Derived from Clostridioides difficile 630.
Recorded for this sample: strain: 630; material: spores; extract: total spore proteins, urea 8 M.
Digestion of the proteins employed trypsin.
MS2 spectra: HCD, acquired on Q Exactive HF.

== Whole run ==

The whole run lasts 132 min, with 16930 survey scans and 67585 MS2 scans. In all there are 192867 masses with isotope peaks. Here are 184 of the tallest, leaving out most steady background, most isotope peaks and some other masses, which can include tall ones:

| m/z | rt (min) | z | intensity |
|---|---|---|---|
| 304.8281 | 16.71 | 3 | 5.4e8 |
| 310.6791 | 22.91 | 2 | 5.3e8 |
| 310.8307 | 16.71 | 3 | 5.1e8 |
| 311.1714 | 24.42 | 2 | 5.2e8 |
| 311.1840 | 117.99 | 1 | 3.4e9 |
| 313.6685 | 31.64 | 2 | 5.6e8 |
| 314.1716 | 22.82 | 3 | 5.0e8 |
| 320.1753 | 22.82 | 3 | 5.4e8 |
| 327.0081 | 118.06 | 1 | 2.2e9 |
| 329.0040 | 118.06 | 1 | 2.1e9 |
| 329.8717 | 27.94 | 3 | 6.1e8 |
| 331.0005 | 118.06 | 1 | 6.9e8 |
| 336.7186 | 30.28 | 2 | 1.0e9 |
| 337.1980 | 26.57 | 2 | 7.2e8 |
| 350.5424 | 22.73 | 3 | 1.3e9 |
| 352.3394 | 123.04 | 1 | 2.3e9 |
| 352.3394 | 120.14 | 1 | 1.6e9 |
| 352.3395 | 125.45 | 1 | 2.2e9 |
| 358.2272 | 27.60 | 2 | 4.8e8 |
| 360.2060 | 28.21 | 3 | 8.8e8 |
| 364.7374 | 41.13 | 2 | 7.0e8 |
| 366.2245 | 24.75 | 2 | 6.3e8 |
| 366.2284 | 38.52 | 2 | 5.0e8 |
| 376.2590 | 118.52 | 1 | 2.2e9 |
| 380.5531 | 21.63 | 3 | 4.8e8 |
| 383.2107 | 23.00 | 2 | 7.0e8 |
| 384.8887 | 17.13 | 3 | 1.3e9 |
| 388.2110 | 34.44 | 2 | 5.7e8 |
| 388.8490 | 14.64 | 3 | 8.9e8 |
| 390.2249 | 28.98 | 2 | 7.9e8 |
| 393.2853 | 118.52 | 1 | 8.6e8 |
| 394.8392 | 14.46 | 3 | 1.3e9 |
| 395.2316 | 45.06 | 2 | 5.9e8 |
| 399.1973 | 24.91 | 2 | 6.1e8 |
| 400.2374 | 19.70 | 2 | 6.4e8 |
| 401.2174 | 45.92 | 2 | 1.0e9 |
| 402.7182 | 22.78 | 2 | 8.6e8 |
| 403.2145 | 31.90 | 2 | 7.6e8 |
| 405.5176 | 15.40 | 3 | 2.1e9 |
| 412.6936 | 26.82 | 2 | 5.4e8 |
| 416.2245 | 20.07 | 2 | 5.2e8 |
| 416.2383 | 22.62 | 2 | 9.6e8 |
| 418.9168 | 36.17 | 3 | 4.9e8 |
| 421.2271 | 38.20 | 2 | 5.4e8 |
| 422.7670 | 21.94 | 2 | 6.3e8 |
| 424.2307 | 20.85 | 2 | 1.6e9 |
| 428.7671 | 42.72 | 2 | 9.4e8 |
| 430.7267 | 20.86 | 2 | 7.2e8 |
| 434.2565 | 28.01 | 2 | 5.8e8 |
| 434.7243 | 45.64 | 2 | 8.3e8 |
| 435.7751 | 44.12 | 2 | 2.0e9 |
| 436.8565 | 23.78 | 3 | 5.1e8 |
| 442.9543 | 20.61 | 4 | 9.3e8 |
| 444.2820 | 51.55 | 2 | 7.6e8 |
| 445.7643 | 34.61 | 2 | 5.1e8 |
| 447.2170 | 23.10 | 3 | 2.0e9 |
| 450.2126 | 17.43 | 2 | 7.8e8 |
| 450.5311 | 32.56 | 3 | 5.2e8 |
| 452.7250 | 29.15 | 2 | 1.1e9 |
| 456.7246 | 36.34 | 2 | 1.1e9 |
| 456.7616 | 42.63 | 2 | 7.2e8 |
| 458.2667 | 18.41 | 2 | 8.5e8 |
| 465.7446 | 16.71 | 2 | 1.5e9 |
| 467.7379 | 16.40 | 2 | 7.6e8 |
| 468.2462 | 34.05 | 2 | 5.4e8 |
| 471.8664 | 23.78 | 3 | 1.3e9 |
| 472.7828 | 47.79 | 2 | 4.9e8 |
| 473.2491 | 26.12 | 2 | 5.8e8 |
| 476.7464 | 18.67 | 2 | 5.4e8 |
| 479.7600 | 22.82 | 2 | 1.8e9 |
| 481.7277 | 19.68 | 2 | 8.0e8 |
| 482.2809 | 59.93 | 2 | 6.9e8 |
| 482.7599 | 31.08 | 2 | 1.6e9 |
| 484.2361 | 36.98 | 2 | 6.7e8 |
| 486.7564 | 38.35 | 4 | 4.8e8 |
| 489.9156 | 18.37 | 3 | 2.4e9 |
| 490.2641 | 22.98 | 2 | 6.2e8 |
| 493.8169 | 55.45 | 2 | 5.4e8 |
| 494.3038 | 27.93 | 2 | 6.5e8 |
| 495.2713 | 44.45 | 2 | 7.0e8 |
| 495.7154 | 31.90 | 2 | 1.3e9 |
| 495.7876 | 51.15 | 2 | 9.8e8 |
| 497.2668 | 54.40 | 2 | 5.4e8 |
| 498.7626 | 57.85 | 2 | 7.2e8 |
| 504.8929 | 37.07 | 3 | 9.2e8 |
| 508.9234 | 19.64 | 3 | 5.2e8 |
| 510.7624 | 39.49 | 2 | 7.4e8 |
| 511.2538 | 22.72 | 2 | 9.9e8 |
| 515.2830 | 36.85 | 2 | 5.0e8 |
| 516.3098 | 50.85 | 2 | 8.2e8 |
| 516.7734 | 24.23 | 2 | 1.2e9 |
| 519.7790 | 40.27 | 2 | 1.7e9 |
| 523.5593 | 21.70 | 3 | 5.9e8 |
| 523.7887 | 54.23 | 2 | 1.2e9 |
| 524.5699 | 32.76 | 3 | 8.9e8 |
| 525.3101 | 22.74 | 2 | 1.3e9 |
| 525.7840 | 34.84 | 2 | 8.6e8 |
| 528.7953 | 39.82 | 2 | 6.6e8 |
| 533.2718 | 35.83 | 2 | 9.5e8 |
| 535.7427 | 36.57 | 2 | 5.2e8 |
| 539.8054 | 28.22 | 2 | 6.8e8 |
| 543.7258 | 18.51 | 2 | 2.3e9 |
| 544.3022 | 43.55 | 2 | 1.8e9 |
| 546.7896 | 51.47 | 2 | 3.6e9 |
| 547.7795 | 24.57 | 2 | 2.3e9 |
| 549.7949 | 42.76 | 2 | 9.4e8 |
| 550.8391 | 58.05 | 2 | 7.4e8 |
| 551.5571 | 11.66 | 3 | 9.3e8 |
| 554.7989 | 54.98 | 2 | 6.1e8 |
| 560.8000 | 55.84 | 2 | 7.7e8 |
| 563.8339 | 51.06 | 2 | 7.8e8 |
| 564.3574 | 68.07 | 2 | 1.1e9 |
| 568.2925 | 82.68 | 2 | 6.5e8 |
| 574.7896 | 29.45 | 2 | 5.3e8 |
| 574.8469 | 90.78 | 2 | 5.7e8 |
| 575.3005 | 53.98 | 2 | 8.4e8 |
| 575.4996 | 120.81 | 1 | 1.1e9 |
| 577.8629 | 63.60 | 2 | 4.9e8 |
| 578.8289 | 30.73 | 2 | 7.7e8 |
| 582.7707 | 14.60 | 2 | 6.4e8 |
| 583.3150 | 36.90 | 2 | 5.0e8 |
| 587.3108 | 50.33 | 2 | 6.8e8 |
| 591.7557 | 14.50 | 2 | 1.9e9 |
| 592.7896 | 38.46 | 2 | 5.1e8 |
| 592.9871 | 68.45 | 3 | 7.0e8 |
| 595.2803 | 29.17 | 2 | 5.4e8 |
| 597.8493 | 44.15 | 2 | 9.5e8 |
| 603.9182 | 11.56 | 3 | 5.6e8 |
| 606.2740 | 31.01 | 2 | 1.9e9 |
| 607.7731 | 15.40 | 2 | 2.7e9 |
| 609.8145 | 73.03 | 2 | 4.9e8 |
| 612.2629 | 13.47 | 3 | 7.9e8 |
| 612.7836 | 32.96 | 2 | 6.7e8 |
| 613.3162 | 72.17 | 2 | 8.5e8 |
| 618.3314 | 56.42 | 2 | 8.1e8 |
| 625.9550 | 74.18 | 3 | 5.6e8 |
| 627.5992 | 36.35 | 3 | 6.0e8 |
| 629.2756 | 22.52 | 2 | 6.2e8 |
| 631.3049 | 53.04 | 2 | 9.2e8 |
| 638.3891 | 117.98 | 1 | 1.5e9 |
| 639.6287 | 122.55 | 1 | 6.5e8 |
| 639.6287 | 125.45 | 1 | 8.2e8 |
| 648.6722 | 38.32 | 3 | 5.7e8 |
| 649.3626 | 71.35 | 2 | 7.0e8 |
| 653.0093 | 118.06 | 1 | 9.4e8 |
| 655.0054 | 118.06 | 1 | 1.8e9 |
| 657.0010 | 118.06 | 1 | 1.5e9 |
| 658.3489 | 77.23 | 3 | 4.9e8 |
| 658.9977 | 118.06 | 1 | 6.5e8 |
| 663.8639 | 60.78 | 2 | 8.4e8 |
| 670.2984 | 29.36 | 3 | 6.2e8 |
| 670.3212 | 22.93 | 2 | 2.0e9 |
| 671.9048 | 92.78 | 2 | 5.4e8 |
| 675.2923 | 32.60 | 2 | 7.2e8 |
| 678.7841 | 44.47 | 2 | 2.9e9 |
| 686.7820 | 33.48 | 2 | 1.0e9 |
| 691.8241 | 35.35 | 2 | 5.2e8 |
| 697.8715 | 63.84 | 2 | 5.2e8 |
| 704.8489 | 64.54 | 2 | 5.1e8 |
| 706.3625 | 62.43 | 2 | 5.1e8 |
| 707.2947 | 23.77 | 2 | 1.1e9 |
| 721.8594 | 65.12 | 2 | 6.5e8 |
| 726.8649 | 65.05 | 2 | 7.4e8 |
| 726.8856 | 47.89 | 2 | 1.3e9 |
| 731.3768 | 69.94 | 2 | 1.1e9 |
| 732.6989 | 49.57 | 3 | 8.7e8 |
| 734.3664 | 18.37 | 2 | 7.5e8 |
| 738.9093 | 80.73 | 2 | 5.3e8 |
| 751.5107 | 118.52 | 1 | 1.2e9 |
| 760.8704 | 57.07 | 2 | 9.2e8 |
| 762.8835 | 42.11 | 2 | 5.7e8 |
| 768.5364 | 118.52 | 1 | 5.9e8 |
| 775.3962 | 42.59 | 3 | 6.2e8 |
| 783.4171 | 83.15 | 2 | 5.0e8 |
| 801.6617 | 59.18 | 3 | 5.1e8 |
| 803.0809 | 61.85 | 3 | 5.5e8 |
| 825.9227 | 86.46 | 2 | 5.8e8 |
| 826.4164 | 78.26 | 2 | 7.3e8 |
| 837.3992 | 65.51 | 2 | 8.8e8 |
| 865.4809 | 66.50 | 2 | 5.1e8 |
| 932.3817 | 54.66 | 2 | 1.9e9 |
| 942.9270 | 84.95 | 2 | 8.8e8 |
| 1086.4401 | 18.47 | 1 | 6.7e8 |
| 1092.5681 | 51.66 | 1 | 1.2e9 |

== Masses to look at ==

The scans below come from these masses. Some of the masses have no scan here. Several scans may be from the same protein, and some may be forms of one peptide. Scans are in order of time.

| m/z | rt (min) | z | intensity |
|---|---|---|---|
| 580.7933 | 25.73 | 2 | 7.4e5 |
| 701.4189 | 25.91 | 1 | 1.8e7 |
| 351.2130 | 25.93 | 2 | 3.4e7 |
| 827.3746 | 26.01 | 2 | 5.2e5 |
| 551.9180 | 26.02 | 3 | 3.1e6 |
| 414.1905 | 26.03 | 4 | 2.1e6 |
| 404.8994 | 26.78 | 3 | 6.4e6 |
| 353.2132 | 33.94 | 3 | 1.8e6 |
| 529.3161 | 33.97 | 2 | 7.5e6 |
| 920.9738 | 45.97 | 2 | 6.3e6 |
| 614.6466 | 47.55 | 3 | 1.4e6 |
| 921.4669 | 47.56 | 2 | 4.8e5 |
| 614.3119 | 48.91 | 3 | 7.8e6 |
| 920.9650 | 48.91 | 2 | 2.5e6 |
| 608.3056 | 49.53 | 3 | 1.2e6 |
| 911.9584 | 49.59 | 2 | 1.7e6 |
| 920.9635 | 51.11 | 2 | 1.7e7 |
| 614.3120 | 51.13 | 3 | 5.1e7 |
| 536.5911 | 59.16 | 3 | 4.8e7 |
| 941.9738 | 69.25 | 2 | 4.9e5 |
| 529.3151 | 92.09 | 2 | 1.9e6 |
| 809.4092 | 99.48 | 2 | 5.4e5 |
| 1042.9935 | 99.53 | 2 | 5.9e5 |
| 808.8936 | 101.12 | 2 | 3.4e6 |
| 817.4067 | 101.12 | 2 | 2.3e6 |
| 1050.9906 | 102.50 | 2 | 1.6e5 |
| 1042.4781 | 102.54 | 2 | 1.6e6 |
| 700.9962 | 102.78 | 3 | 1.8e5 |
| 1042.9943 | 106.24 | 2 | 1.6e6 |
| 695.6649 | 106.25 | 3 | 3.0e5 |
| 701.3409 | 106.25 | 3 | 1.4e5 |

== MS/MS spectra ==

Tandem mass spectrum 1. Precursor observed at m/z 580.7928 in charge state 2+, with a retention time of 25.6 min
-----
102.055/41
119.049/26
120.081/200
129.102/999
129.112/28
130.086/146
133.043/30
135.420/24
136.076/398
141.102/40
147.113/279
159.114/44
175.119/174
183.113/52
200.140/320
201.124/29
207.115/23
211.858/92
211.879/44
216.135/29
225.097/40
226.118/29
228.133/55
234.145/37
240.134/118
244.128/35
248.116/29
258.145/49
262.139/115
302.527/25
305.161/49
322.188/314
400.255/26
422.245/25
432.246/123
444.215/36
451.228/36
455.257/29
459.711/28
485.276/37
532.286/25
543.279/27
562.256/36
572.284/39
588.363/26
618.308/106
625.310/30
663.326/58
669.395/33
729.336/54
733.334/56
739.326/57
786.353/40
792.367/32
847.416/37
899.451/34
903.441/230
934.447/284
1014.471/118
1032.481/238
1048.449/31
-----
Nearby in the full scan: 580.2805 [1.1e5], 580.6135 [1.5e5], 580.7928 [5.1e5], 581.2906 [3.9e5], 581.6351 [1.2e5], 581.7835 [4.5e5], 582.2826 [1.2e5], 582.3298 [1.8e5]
Leading candidate: KEGLDADGLDK (prob. 0.99)
Fragment assignments: 102.055 imm E, 129.102 y1-18, 130.086 y1-17, 147.113 y1, 240.134 b2-18, 244.128 y2-18, 258.145 b2, 262.139 y2, 432.246 y4, 543.279 b5, 572.284 precursor-17^2+, 618.308 y6, 729.336 b7, 733.334 y7, 786.353 b8, 899.451 b9, 903.441 y9, 1014.471 b10, 1032.481 y10

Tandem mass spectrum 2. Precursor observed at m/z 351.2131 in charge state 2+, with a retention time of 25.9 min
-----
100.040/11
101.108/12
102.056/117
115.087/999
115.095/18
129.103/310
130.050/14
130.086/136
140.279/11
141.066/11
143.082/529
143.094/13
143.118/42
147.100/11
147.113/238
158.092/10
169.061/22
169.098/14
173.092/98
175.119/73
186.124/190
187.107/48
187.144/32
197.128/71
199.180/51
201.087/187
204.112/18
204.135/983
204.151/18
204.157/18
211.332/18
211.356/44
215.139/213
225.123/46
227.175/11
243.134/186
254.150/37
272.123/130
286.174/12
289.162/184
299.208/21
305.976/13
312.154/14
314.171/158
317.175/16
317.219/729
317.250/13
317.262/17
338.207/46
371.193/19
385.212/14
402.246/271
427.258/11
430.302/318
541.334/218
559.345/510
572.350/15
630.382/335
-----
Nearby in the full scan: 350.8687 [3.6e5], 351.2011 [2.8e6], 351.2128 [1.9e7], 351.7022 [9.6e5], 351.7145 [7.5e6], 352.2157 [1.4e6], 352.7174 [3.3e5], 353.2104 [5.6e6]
Leading candidate: AAEILGK (prob. 0.99)
Fragment assignments: 101.108 imm K, 102.056 imm E, 115.087 a2, 129.103 y1-18, 130.086 y1-17, 143.082 b2, 147.113 y1, 173.092 int. AE-28, 186.124 y2-18, 187.107 y2-17, 199.180 int. IL-28, 201.087 int. AE, 204.135 y2, 215.139 int. EI-28, 225.123 int. EI-18, 227.175 int. IL, 243.134 int. EI, 272.123 b3, 299.208 y3-18, 314.171 int. AEI, 317.219 y3, 385.212 b4, 427.258 int. AEIL, 430.302 y4, 541.334 y5-18, 559.345 y5, 630.382 y6

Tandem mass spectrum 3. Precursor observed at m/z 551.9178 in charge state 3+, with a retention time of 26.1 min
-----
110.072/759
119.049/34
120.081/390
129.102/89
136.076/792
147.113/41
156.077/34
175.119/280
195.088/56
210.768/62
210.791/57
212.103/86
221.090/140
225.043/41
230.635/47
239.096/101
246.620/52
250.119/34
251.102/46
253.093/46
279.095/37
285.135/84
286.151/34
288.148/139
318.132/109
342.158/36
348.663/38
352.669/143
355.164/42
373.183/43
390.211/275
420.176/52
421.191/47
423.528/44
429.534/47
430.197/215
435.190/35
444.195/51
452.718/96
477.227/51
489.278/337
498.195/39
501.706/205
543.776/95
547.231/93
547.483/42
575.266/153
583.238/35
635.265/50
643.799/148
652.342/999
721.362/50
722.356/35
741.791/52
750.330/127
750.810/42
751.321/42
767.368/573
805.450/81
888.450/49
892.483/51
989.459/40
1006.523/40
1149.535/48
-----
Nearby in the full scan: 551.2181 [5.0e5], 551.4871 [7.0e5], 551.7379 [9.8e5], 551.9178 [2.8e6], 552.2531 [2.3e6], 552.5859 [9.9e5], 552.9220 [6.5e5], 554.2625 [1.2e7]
Leading candidate: YGFHGTSHN(+0.98)YVSQR (prob. 0.99)
Fragment assignments: 110.072 imm H, 120.081 imm F, 136.076 imm Y, 175.119 y1, 195.088 int. HG, 221.090 b2, 253.093 int. HN(+0.98), 285.135 int. FH, 286.151 y2-17, 342.158 int. GFH, 373.183 y3-17, 390.211 y3, 429.534 y11^3+, 435.190 b8-18^2+, 444.195 b8^2+, 452.718 y7^2+, 489.278 y4, 501.706 b9^2+, 575.266 y10^2+, 583.238 b10^2+, 643.799 y11^2+, 652.342 y5, 750.330 b7, 767.368 y6, 1149.535 y10

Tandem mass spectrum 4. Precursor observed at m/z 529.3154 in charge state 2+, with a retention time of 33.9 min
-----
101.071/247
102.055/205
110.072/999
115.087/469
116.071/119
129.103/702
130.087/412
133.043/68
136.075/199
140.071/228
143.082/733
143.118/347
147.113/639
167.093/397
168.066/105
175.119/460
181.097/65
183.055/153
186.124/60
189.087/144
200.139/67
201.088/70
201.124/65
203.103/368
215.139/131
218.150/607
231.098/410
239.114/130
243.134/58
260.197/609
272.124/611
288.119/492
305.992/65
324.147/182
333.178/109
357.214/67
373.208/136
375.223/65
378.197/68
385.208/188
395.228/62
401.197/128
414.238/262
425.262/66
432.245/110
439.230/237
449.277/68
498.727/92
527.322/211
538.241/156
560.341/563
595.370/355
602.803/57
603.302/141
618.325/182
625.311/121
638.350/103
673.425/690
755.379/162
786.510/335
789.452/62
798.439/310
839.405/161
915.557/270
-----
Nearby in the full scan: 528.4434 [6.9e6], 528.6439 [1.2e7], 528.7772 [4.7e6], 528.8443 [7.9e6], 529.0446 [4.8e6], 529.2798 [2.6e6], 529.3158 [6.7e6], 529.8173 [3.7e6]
Relative to scan 2, the neutral mass is about 356.20 Da heavier. Shared peaks include that scan's b2, b3, b4 and y1. Moved by the same mass: scan 2's y2 to 560.341 (y5 here), y3 to 673.425 (y6 here), y4 to 786.510 (y7 here), y5 to 915.557 (y8 here).
Leading candidate: AAEILGKDIK (prob. 0.99)
Fragment assignments: 102.055 imm E, 115.087 a2, 129.103 y1-18, 130.087 y1-17, 143.082 b2, 147.113 y1, 260.197 y2, 272.124 b3, 357.214 y3-18, 375.223 y3, 385.208 b4, 414.238 int. LGKD, 449.277 y8-18^2+, 560.341 y5, 673.425 y6, 786.510 y7, 798.439 b8, 915.557 y8

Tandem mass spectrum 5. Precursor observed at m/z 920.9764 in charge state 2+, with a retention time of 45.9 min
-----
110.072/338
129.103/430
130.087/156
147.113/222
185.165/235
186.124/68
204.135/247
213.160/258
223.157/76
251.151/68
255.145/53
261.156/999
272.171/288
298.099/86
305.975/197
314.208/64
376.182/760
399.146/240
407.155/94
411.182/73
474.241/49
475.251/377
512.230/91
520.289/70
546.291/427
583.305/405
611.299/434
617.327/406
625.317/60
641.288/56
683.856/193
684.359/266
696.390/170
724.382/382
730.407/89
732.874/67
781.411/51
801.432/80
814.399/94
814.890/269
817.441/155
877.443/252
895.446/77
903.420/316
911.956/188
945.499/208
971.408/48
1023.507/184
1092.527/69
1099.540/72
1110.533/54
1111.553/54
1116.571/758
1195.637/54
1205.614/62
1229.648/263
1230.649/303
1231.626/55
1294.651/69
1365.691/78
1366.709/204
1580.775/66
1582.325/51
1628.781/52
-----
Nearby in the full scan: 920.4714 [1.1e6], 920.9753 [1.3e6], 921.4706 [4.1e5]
Leading candidate: IVTC(+57.02)HLGNGASIAAVDGGK at M+1 (prob. 0.99)
Fragment assignments: 110.072 imm H, 129.103 y1-18, 130.087 y1-17, 147.113 y1, 185.165 a2, 186.124 y2-18, 204.135 y2, 213.160 b2, 223.157 int. HL-28, 251.151 int. HL, 261.156 y3, 298.099 int. C(+57.02)H, 314.208 b3, 376.182 y4, 399.146 int. TC(+57.02)H, 411.182 int. C(+57.02)HL, 474.241 b4, 475.251 y5, 512.230 int. TC(+57.02)HL, 546.291 y6, 583.305 a5, 611.299 b5, 617.327 y7, 683.856 y15^2+, 684.359 y15^2+ iso1, 696.390 a6, 724.382 b6, 730.407 y8, 781.411 b7, 814.399 y17^2+, 817.441 y9, 877.443 b8-18, 895.446 b8, 911.956 precursor-17^2+, 945.499 y11, 1023.507 b10, 1092.527 b11-18, 1099.540 y13-17, 1110.533 b11, 1116.571 y13, 1205.614 b12-18, 1229.648 y14, 1230.649 y14 iso1, 1294.651 b13, 1365.691 b14, 1366.709 y15

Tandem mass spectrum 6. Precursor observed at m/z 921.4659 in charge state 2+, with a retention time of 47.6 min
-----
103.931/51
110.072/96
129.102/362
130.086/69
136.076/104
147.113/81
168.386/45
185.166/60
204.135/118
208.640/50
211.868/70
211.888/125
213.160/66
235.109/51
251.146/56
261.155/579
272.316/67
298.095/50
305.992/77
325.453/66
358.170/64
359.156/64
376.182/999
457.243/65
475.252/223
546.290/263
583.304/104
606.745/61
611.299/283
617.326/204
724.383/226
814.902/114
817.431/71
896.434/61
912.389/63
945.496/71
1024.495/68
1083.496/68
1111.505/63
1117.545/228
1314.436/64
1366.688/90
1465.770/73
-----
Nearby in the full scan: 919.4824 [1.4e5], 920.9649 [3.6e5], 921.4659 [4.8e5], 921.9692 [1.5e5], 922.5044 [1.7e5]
Leading candidate: IVTC(+57.02)HLGN(+0.98)GASIAAVDGGK at M+1 (prob. 0.90)
Fragment assignments: 110.072 imm H, 129.102 y1-18, 130.086 y1-17, 147.113 y1, 185.166 a2, 204.135 y2, 213.160 b2, 261.155 y3, 298.095 int. C(+57.02)H, 358.170 y4-18, 359.156 y4-17, 376.182 y4, 457.243 y5-18, 475.252 y5, 546.290 y6, 583.304 a5, 611.299 b5, 617.326 y7, 724.383 b6, 814.902 y17^2+, 817.431 y9, 896.434 b8, 945.496 y11, 1024.495 b10, 1111.505 b11, 1117.545 y13, 1366.688 b14, 1465.770 b15

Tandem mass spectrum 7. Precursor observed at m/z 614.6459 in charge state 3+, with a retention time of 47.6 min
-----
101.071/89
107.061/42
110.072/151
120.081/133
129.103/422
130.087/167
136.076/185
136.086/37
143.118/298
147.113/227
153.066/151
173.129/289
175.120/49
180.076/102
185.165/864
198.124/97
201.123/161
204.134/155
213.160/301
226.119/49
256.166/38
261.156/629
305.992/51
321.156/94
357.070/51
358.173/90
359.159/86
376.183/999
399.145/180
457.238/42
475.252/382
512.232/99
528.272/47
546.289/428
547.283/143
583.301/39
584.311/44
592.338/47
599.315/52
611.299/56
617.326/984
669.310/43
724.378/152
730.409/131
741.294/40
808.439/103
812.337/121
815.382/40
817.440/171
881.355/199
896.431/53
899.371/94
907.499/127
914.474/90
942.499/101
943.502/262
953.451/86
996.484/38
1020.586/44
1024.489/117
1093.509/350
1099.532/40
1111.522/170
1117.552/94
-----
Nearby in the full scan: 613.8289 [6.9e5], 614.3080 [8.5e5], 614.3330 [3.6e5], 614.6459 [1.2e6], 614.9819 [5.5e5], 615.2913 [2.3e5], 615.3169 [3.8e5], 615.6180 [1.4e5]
Leading candidate: IVTC(+57.02)HLGN(+0.98)GASIAAVDGGK at M+1 (prob. 0.90)
Fragment assignments: 110.072 imm H, 129.103 y1-18, 130.087 y1-17, 147.113 y1, 173.129 int. VT-28, 185.165 a2, 201.123 int. VT, 204.134 y2, 213.160 b2, 256.166 int. IAA, 261.156 y3, 358.173 y4-18, 359.159 y4-17, 376.183 y4, 399.145 int. TC(+57.02)H, 457.238 y5-18, 475.252 y5, 512.232 int. TC(+57.02)HL, 546.289 y6, 583.301 a5, 599.315 y7-18, 611.299 b5, 617.326 y7, 724.378 b6, 730.409 y8, 817.440 y9, 896.431 b8, 953.451 b9, 1024.489 b10, 1093.509 b11-18, 1099.532 y13-18, 1111.522 b11, 1117.552 y13

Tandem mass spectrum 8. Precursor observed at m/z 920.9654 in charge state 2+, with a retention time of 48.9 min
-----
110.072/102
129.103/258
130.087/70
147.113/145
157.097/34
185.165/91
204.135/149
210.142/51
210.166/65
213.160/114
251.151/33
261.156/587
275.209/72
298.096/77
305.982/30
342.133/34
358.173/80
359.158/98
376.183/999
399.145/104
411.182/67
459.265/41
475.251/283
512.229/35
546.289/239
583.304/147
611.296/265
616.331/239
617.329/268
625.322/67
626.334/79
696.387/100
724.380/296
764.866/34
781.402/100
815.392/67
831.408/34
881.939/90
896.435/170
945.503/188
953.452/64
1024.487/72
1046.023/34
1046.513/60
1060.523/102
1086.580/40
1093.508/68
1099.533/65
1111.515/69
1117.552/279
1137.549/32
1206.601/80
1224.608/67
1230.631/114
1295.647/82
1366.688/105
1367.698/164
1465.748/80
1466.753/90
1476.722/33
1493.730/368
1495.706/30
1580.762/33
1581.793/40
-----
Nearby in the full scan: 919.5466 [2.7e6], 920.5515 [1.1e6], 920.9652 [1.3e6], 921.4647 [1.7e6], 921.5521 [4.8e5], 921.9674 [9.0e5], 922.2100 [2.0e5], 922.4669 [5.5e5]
Leading candidate: IVTC(+57.02)HLGN(+0.98)GASIAAVDGGK (prob. 0.99)
Fragment assignments: 110.072 imm H, 129.103 y1-18, 130.087 y1-17, 147.113 y1, 185.165 a2, 204.135 y2, 213.160 b2, 251.151 int. HL, 261.156 y3, 298.096 int. C(+57.02)H, 358.173 y4-18, 359.158 y4-17, 376.183 y4, 399.145 int. TC(+57.02)H, 411.182 int. C(+57.02)HL, 475.251 y5, 512.229 int. TC(+57.02)HL, 546.289 y6, 583.304 a5, 611.296 b5, 617.329 y7, 696.387 a6, 724.380 b6, 781.402 b7, 896.435 b8, 945.503 y11, 953.452 b9, 1024.487 b10, 1060.523 y12, 1093.508 b11-18, 1099.533 y13-18, 1111.515 b11, 1117.552 y13, 1206.601 b12-18, 1224.608 b12, 1230.631 y14, 1295.647 b13, 1366.688 b14, 1367.698 y15, 1465.748 b15, 1466.753 b15 iso1, 1580.762 b16

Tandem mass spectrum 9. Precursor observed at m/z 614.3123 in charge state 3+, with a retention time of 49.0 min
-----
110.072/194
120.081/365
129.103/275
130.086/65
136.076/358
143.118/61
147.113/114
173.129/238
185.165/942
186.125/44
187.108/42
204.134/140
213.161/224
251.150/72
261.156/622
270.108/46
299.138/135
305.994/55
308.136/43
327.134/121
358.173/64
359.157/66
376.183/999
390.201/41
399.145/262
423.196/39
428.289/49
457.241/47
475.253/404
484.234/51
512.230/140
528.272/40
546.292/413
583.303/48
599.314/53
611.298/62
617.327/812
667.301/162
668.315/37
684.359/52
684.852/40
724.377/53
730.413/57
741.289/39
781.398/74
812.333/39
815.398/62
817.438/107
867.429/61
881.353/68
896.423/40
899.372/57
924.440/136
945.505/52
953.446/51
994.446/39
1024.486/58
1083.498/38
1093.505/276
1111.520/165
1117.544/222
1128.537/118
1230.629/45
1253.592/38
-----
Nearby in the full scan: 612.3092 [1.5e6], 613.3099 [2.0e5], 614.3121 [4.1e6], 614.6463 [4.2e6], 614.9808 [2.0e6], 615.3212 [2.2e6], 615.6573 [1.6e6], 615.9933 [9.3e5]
The same neutral mass as scan 8, at another charge and at about the same time. Shared peaks include that scan's y3, y4, y5, y6, y7, y11, y13 and y14.
Leading candidate: IVTC(+57.02)HLGN(+0.98)GASIAAVDGGK (prob. 0.99)
Fragment assignments: 110.072 imm H, 129.103 y1-18, 130.086 y1-17, 147.113 y1, 185.165 a2, 186.125 y2-18, 187.108 y2-17, 204.134 y2, 213.161 b2, 251.150 int. HL, 261.156 y3, 358.173 y4-18, 359.157 y4-17, 376.183 y4, 399.145 int. TC(+57.02)H, 423.196 int. HLGN(+0.98), 457.241 y5-18, 475.253 y5, 512.230 int. TC(+57.02)HL, 528.272 y6-18, 546.292 y6, 583.303 a5, 599.314 y7-18, 611.298 b5, 617.327 y7, 684.359 y15^2+, 724.377 b6, 730.413 y8, 781.398 b7, 817.438 y9, 896.423 b8, 945.505 y11, 953.446 b9, 1024.486 b10, 1093.505 b11-18, 1111.520 b11, 1117.544 y13, 1230.629 y14

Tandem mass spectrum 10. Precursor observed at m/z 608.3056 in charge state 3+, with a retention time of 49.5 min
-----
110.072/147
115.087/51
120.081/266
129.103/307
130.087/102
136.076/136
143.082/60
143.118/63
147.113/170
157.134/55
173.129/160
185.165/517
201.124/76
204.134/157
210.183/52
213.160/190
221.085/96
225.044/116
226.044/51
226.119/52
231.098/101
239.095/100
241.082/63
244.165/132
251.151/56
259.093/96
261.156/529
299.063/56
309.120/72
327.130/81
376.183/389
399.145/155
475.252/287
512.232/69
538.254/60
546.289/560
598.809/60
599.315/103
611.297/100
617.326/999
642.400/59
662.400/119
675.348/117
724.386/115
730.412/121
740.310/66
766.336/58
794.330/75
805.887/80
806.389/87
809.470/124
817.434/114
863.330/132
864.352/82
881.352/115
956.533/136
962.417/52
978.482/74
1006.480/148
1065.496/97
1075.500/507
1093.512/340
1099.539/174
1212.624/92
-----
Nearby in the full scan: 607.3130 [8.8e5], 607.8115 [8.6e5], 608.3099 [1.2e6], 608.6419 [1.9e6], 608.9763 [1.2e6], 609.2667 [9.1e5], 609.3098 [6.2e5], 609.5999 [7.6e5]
Against scan 9, the neutral mass is about 18.02 Da lighter. Shared peaks include scan 9's y1, y2, y3, y4, y5, y6, y7 and y8. Shifted by that mass, divided by the ion's charge: scan 9's b10 to 1006.480, b11 to 1093.512, y13 to 1099.539, y14 to 1212.624, y15^2+ to 675.348.
Leading candidate: IVTC(+57.02)HLGN(-17.03)GASIAAVDGGK (prob. 0.70)
Fragment assignments: 110.072 imm H, 115.087 int. AA-28, 129.103 y1-18, 130.087 y1-17, 143.082 int. AA, 147.113 y1, 173.129 int. VT-28, 185.165 a2, 201.124 int. VT, 204.134 y2, 213.160 b2, 251.151 int. HL, 261.156 y3, 376.183 y4, 399.145 int. TC(+57.02)H, 475.252 y5, 512.232 int. TC(+57.02)HL, 538.254 b11-18^2+, 546.289 y6, 599.315 y7-18, 611.297 b5, 617.326 y7, 675.348 y15^2+, 724.386 b6, 730.412 y8, 805.887 y17^2+, 806.389 y17^2+ iso1, 978.482 a10, 1006.480 b10, 1075.500 b11-18, 1093.512 b11, 1099.539 y13, 1212.624 y14

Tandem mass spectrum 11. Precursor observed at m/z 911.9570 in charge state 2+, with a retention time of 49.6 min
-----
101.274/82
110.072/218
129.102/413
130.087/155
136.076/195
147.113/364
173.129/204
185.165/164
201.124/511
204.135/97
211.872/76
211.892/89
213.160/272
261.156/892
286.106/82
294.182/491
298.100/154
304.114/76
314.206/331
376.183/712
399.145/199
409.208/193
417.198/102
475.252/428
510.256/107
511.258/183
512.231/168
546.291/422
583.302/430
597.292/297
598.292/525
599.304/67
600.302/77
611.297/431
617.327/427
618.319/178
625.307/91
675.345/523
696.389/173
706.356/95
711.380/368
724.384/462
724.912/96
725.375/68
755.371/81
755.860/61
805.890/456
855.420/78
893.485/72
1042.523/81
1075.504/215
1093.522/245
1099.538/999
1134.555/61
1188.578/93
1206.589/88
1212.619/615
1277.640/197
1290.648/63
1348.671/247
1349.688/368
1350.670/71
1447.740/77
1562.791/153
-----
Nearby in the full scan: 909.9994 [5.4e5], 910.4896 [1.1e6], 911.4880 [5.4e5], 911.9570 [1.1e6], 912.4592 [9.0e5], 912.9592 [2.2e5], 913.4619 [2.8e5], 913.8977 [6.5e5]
Relative to scan 9, the neutral mass is about 18.02 Da lighter. Recurring here: scan 9's b6, y1, y2, y3, y4, y5, y6 and y7. Moved by the same mass, divided by the ion's charge: that scan's b11 to 1093.522, y13 to 1099.538, y14 to 1212.619, y15^2+ to 675.345.
Leading candidate: IVTC(+57.02)HLGN(-17.03)GASIAAVDGGK (prob. 0.70)
Fragment assignments: 110.072 imm H, 129.102 y1-18, 130.087 y1-17, 147.113 y1, 173.129 int. VT-28, 185.165 a2, 201.124 int. VT, 204.135 y2, 213.160 b2, 261.156 y3, 298.100 int. C(+57.02)H, 314.206 b3, 376.183 y4, 399.145 int. TC(+57.02)H, 475.252 y5, 512.231 int. TC(+57.02)HL, 546.291 y6, 583.302 a5, 598.292 y14-17^2+, 600.302 y7-17, 611.297 b5, 617.327 y7, 675.345 y15^2+, 696.389 a6, 724.384 b6, 755.371 y16^2+, 805.890 y17^2+, 855.420 y18^2+, 1042.523 y12, 1075.504 b11-18, 1093.522 b11, 1099.538 y13, 1188.578 b12-18, 1206.589 b12, 1212.619 y14, 1277.640 b13, 1348.671 b14, 1349.688 y15, 1447.740 b15, 1562.791 b16

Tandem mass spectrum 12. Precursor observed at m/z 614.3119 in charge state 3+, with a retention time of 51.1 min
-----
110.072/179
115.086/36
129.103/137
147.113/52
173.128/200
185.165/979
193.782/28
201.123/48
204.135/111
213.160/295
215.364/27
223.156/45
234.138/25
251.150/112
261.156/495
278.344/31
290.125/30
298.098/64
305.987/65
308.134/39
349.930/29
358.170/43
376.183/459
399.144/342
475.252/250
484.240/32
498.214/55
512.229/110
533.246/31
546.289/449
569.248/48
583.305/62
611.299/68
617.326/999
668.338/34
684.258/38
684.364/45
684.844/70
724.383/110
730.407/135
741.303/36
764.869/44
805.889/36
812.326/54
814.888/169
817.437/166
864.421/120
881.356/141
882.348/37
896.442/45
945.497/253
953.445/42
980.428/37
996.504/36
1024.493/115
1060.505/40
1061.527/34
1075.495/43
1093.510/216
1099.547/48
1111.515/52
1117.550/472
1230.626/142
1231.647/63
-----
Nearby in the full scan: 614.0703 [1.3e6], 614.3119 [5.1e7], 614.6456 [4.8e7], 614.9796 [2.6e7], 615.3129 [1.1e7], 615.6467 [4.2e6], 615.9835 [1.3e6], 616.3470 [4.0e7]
Same precursor as scan 9, but 2 min later. Shared peaks include that scan's y5, y6, y7, y8, y9, y11, y13 and y14.
Leading candidate: IVTC(+57.02)HLGN(+0.98)GASIAAVDGGK (prob. 0.98)
Fragment assignments: 110.072 imm H, 129.103 y1-18, 147.113 y1, 173.128 int. VT-28, 185.165 a2, 201.123 int. VT, 204.135 y2, 213.160 b2, 223.156 int. HL-28, 251.150 int. HL, 261.156 y3, 298.098 int. C(+57.02)H, 358.170 y4-18, 376.183 y4, 399.144 int. TC(+57.02)H, 475.252 y5, 498.214 int. VTC(+57.02)H, 512.229 int. TC(+57.02)HL, 546.289 y6, 583.305 a5, 611.299 b5, 617.326 y7, 724.383 b6, 730.407 y8, 805.889 y17-18^2+, 814.888 y17^2+, 817.437 y9, 864.421 y18^2+, 945.497 y11, 953.445 b9, 1024.493 b10, 1093.510 b11-18, 1099.547 y13-18, 1111.515 b11, 1117.550 y13, 1230.626 y14

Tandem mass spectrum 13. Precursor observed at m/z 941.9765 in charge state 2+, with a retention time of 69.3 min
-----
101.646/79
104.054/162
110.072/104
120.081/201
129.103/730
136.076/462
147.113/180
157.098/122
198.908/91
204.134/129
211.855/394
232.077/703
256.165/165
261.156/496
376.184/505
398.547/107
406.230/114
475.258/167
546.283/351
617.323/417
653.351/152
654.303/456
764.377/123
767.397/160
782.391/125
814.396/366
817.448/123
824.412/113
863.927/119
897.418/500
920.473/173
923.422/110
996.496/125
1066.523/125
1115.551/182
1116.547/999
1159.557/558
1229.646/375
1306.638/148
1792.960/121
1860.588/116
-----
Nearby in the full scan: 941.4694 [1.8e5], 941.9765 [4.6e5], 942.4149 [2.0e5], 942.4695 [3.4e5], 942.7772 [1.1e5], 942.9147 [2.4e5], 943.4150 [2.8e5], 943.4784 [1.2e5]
Against scan 8, the neutral mass is about 42.02 Da heavier. The peaks in common include that scan's y1, y2, y3, y4, y5, y6 and y7. Shifted by that mass: scan 8's b10 to 1066.523.
Leading candidate: (+43.01)-IVTC(+57.02)HLGNGASIAAVDGGK (prob. 0.85)
Fragment assignments: 110.072 imm H, 129.103 a1, 147.113 y1, 157.098 b1, 204.134 y2, 256.165 b2, 261.156 y3, 376.184 y4, 475.258 y5, 546.283 y6, 617.323 y7, 654.303 b5, 767.397 b6, 814.396 y17^2+, 817.448 y9, 824.412 b7, 863.927 y18^2+, 1066.523 b10, 1116.547 y13, 1229.646 y14

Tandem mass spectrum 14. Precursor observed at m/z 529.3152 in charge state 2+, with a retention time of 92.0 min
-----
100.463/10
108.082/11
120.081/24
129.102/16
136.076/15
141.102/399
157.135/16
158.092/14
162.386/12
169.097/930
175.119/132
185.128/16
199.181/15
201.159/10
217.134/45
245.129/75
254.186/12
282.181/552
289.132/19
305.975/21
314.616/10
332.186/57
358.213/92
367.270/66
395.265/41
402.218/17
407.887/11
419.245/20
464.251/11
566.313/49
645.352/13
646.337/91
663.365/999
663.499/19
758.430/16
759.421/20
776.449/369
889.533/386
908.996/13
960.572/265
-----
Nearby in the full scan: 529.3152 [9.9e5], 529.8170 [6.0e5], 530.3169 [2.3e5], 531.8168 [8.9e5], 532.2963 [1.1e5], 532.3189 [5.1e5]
Leading candidate: PAILPFLMR (prob. 0.99)
Fragment assignments: 120.081 imm F, 141.102 a2, 157.135 int. AI-28, 158.092 y1-17, 169.097 b2, 175.119 y1, 185.128 int. AI, 217.134 int. PF-28, 245.129 int. PF, 254.186 a3, 282.181 b3, 289.132 y2-17, 332.186 y5^2+, 358.213 int. LPF, 367.270 a4, 395.265 b4, 402.218 y3-17, 419.245 y3, 566.313 y4, 646.337 y5-17, 663.365 y5, 759.421 y6-17, 776.449 y6, 889.533 y7, 960.572 y8

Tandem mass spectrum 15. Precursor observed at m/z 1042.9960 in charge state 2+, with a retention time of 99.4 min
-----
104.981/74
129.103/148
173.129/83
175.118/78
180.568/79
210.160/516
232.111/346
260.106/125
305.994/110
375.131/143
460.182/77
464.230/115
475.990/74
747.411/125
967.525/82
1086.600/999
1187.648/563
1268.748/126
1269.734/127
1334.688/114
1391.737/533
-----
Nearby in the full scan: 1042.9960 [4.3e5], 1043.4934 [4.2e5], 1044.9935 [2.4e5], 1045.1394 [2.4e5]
Leading candidate: C(+57.02)VDTSMGFTPLEGLIMGTR (prob. 0.99)
Fragment assignments: 175.118 y1, 232.111 a2, 260.106 b2, 375.131 b3, 464.230 y4, 747.411 y7, 1086.600 y10, 1187.648 y11, 1391.737 y13

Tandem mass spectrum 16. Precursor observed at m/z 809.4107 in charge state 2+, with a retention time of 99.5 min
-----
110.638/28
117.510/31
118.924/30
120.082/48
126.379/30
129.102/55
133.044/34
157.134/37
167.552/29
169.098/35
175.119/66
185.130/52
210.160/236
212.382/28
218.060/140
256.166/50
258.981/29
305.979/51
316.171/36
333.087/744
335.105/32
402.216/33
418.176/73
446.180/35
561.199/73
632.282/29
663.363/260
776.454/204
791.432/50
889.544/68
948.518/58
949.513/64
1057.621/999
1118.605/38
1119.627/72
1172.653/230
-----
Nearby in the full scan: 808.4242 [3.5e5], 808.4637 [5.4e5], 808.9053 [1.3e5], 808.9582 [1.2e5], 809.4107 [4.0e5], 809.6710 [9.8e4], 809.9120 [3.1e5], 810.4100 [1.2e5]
Against scan 14, the neutral mass is about 560.19 Da heavier. Shared peaks include scan 14's y1, y5, y6 and y7.
Leading candidate: C(+57.02)GDIDPAILPFLMR (prob. 0.99)
Fragment assignments: 120.082 imm F, 133.044 a1, 157.134 int. AI-28, 169.098 int. PA, 175.119 y1, 185.130 int. AI, 218.060 b2, 333.087 b3, 402.216 y3-17, 561.199 b5, 663.363 y5, 776.454 y6, 889.544 y7, 1057.621 y9, 1172.653 y10

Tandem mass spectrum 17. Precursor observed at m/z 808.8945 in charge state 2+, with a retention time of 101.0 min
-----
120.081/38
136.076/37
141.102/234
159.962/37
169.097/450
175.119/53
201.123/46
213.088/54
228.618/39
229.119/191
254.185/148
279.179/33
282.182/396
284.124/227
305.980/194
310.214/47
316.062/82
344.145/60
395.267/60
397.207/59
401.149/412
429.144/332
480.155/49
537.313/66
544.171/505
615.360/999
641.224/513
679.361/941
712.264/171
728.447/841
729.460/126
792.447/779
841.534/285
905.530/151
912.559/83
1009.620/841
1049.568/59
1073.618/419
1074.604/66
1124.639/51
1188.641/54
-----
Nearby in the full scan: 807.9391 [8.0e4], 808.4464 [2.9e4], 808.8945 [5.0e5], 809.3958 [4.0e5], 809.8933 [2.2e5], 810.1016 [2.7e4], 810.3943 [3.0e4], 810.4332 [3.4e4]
Leading candidate: C(+39.99)GDIDPAILPFLM(+15.99)R (prob. 0.70)
Fragment assignments: 120.081 imm F, 141.102 int. PA-28, 169.097 int. PA, 175.119 y1, 201.123 int. DI-28, 213.088 int. DP, 229.119 int. DI, 282.182 int. PAI, 284.124 int. DPA, 316.062 b3, 344.145 int. DID, 395.267 int. PAIL, 397.207 int. IDPA, 401.149 a4, 429.144 b4, 537.313 y9^2+, 544.171 b5, 615.360 y5-64, 641.224 b6, 679.361 y5, 712.264 b7, 728.447 y6-64, 792.447 y6, 841.534 y7-64, 905.530 y7, 1009.620 y9-64, 1073.618 y9, 1188.641 y10

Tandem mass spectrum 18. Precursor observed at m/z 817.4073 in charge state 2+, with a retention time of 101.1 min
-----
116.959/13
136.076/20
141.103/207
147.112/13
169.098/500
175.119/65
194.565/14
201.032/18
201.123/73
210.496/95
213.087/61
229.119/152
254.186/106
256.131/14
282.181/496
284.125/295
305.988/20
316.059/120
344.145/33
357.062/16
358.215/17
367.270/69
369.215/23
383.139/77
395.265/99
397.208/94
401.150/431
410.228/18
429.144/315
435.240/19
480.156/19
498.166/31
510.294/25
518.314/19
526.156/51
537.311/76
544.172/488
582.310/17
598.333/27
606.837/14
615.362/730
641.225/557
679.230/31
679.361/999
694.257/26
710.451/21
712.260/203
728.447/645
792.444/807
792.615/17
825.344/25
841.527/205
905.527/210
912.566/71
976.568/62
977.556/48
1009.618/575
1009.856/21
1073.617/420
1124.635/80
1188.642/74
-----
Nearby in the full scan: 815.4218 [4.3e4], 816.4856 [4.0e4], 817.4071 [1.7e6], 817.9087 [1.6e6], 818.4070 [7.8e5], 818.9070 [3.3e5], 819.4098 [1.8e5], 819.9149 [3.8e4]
Relative to scan 16, this peptide measures about 15.99 Da heavier. Shared peaks include that scan's y1. Shifted by that mass: scan 16's y5 to 679.361, y6 to 792.444, y7 to 905.527, y9 to 1073.617, y10 to 1188.642.
Leading candidate: C(+57.02)GDIDPAILPFLM(+15.99)R (prob. 0.99)
Fragment assignments: 175.119 y1, 282.181 int. PAI, 284.125 int. DPA, 344.145 int. DID, 358.215 int. LPF, 395.265 int. PAIL, 397.208 int. IDPA, 435.240 y3, 537.311 y9^2+, 582.310 y4, 615.362 y5-64, 679.361 y5, 728.447 y6-64, 792.444 y6, 841.527 y7-64, 905.527 y7, 912.566 y8-64, 976.568 y8, 1009.618 y9-64, 1073.617 y9, 1188.642 y10

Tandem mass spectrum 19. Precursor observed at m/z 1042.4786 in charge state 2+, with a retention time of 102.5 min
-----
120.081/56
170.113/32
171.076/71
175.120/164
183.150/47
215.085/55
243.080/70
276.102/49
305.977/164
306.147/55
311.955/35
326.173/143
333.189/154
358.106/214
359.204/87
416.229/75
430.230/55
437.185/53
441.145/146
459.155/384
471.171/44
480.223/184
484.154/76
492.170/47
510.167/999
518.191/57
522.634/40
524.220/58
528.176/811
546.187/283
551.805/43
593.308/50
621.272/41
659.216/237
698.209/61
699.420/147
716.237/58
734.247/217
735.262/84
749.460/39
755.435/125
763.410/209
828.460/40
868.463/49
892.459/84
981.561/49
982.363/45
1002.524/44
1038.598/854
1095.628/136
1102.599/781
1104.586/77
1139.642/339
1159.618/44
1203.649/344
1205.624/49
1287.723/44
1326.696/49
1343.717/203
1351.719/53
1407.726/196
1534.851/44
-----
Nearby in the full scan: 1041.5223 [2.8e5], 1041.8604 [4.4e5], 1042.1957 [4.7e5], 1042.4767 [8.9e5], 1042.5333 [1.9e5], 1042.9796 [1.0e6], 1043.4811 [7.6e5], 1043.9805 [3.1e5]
Leading candidate: C(+39.99)VDTSMGFTPLEGLIM(+15.99)GTR (prob. 0.75)
Fragment assignments: 120.081 imm F, 175.120 y1, 215.085 a2, 243.080 b2, 276.102 int. SMG, 306.147 int. GFT, 333.189 y3, 358.106 b3, 437.185 int. MGFT, 441.145 b4-18, 459.155 b4, 480.223 y4, 518.191 a5, 528.176 b5-18, 546.187 b5, 551.805 y10^2+, 593.308 y5, 659.216 b6-18, 699.420 y7-64, 716.237 b7-18, 734.247 b7, 763.410 y7, 828.460 y8-64, 892.459 y8, 982.363 b9, 1038.598 y10-64, 1102.599 y10, 1139.642 y11-64, 1203.649 y11, 1407.726 y13

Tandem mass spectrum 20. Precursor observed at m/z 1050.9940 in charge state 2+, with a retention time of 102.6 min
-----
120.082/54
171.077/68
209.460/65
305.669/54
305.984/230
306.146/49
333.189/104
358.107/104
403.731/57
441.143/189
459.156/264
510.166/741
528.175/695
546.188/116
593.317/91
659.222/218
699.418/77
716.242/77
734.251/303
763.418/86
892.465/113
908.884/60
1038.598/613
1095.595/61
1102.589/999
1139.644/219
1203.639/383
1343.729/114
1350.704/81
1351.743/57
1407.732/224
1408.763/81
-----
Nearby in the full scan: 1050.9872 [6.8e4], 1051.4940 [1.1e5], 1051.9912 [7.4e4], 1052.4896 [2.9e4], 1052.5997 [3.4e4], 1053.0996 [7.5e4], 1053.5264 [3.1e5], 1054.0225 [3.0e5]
Compared with scan 15, this peptide measures about 16.00 Da heavier. Shifted by that mass: scan 15's y7 to 763.418, y10 to 1102.589, y11 to 1203.639, y13 to 1407.732.
Leading candidate: C(+57.02)VDTSMGFTPLEGLIM(+15.99)GTR (prob. 0.90)
Fragment assignments: 120.082 imm F, 306.146 int. GFT, 333.189 y3, 593.317 y5, 699.418 y7-64, 763.418 y7, 892.465 y8, 1038.598 y10-64, 1102.589 y10, 1139.644 y11-64, 1203.639 y11, 1343.729 y13-64, 1350.704 y12, 1407.732 y13

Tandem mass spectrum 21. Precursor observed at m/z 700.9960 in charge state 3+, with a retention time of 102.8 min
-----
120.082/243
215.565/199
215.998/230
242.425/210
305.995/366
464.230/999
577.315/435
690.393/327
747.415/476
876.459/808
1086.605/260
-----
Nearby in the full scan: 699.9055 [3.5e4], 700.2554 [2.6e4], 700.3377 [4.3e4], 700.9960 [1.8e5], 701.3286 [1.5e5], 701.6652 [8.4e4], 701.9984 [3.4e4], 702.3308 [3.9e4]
Against scan 15, the neutral mass is about 15.99 Da heavier. Recurring here: scan 15's y4, y7 and y10.
Leading candidate: C(+57.02)VDTSM(+15.99)GFTPLEGLIMGTR (prob. 0.90)
Fragment assignments: 120.082 imm F, 464.230 y4, 577.315 y5, 690.393 y6, 747.415 y7, 876.459 y8, 1086.605 y10

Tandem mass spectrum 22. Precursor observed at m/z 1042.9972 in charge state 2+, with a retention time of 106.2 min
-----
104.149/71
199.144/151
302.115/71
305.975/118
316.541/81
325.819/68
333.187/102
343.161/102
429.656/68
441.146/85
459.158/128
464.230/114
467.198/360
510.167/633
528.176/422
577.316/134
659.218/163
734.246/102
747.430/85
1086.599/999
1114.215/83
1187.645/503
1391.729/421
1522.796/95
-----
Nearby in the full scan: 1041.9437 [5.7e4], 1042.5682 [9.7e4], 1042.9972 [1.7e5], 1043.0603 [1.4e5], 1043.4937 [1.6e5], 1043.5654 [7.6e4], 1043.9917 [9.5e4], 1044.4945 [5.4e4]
The same precursor as scan 15, but 7 min later. Recurring here: that scan's y4, y10, y11 and y13.
Leading candidate: C(+57.02)VDTSMGFTPLEGLIMGTR (prob. 0.90)
Fragment assignments: 333.187 y3, 464.230 y4, 577.316 y5, 747.430 y7, 1086.599 y10, 1187.645 y11, 1391.729 y13, 1522.796 y14

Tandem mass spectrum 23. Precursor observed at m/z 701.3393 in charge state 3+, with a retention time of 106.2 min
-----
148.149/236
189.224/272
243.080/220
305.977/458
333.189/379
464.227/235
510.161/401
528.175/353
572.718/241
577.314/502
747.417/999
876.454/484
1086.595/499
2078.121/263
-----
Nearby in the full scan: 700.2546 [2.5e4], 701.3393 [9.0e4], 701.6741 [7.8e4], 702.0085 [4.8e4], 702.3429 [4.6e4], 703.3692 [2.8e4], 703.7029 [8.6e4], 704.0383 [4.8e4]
Leading candidate: C(+57.02)VDTSM(+15.99)GFTPLEGLIMGTR at M+1 (prob. 0.90)
Fragment assignments: 333.189 y3, 464.227 y4, 577.314 y5, 747.417 y7, 876.454 y8, 1086.595 y10

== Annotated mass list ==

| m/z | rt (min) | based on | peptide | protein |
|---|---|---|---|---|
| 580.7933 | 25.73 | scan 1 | KEGLDADGLDK | ackA |
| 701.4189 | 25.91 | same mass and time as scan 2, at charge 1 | AAEILGK | ackA |
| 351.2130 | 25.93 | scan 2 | AAEILGK | ackA |
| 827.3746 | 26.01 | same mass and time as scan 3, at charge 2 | YGFHGTSHN(+0.98)YVSQR | ackA |
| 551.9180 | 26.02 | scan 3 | YGFHGTSHN(+0.98)YVSQR | ackA |
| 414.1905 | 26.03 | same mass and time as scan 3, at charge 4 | YGFHGTSHN(+0.98)YVSQR | ackA |
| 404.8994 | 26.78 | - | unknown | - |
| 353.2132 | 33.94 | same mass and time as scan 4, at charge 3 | AAEILGKDIK | ackA |
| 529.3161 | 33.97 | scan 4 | AAEILGKDIK | ackA |
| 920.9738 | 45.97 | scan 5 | IVTC(+57.02)HLGNGASIAAVDGGK at M+1 | ackA |
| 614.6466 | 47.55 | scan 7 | IVTC(+57.02)HLGN(+0.98)GASIAAVDGGK at M+1 | ackA |
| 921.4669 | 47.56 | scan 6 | IVTC(+57.02)HLGN(+0.98)GASIAAVDGGK at M+1 | ackA |
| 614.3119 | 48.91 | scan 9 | IVTC(+57.02)HLGN(+0.98)GASIAAVDGGK | ackA |
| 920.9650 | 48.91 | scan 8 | IVTC(+57.02)HLGN(+0.98)GASIAAVDGGK | ackA |
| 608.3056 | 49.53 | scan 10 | IVTC(+57.02)HLGN(-17.03)GASIAAVDGGK (uncertain) | ackA, if the peptide is right |
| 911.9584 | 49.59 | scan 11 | IVTC(+57.02)HLGN(-17.03)GASIAAVDGGK (uncertain) | ackA, if the peptide is right |
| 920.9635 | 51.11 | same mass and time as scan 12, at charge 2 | IVTC(+57.02)HLGN(+0.98)GASIAAVDGGK | ackA |
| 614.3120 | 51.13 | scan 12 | IVTC(+57.02)HLGN(+0.98)GASIAAVDGGK | ackA |
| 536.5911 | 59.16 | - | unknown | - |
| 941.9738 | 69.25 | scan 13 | (+43.01)-IVTC(+57.02)HLGNGASIAAVDGGK | ackA |
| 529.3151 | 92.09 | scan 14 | PAILPFLMR | ackA |
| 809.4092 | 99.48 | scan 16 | C(+57.02)GDIDPAILPFLMR | ackA |
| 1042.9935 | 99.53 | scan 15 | C(+57.02)VDTSMGFTPLEGLIMGTR | ackA |
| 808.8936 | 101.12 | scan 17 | C(+39.99)GDIDPAILPFLM(+15.99)R (uncertain) | ackA, if the peptide is right |
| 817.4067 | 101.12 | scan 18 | C(+57.02)GDIDPAILPFLM(+15.99)R | ackA |
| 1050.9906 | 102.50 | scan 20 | C(+57.02)VDTSMGFTPLEGLIM(+15.99)GTR | ackA |
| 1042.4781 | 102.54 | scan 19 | C(+39.99)VDTSMGFTPLEGLIM(+15.99)GTR (uncertain) | ackA, if the peptide is right |
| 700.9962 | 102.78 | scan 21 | C(+57.02)VDTSM(+15.99)GFTPLEGLIMGTR | ackA |
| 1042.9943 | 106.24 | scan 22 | C(+57.02)VDTSMGFTPLEGLIMGTR | ackA |
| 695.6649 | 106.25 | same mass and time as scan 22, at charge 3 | C(+57.02)VDTSMGFTPLEGLIMGTR | ackA |
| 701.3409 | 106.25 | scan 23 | C(+57.02)VDTSM(+15.99)GFTPLEGLIMGTR at M+1 | ackA |

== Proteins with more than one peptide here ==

- Scans 1, 2, 3, 4, 5, 6, 7, 8, 9, 12, 13, 14, 15, 16, 18, 20, 21, 22 and 23: 8 peptides of Acetate kinase (ackA, Q18B36). These scans cover residues 178-201 and 205-267 of its 398 residues. Scans 10, 11, 17 and 19 may belong here too.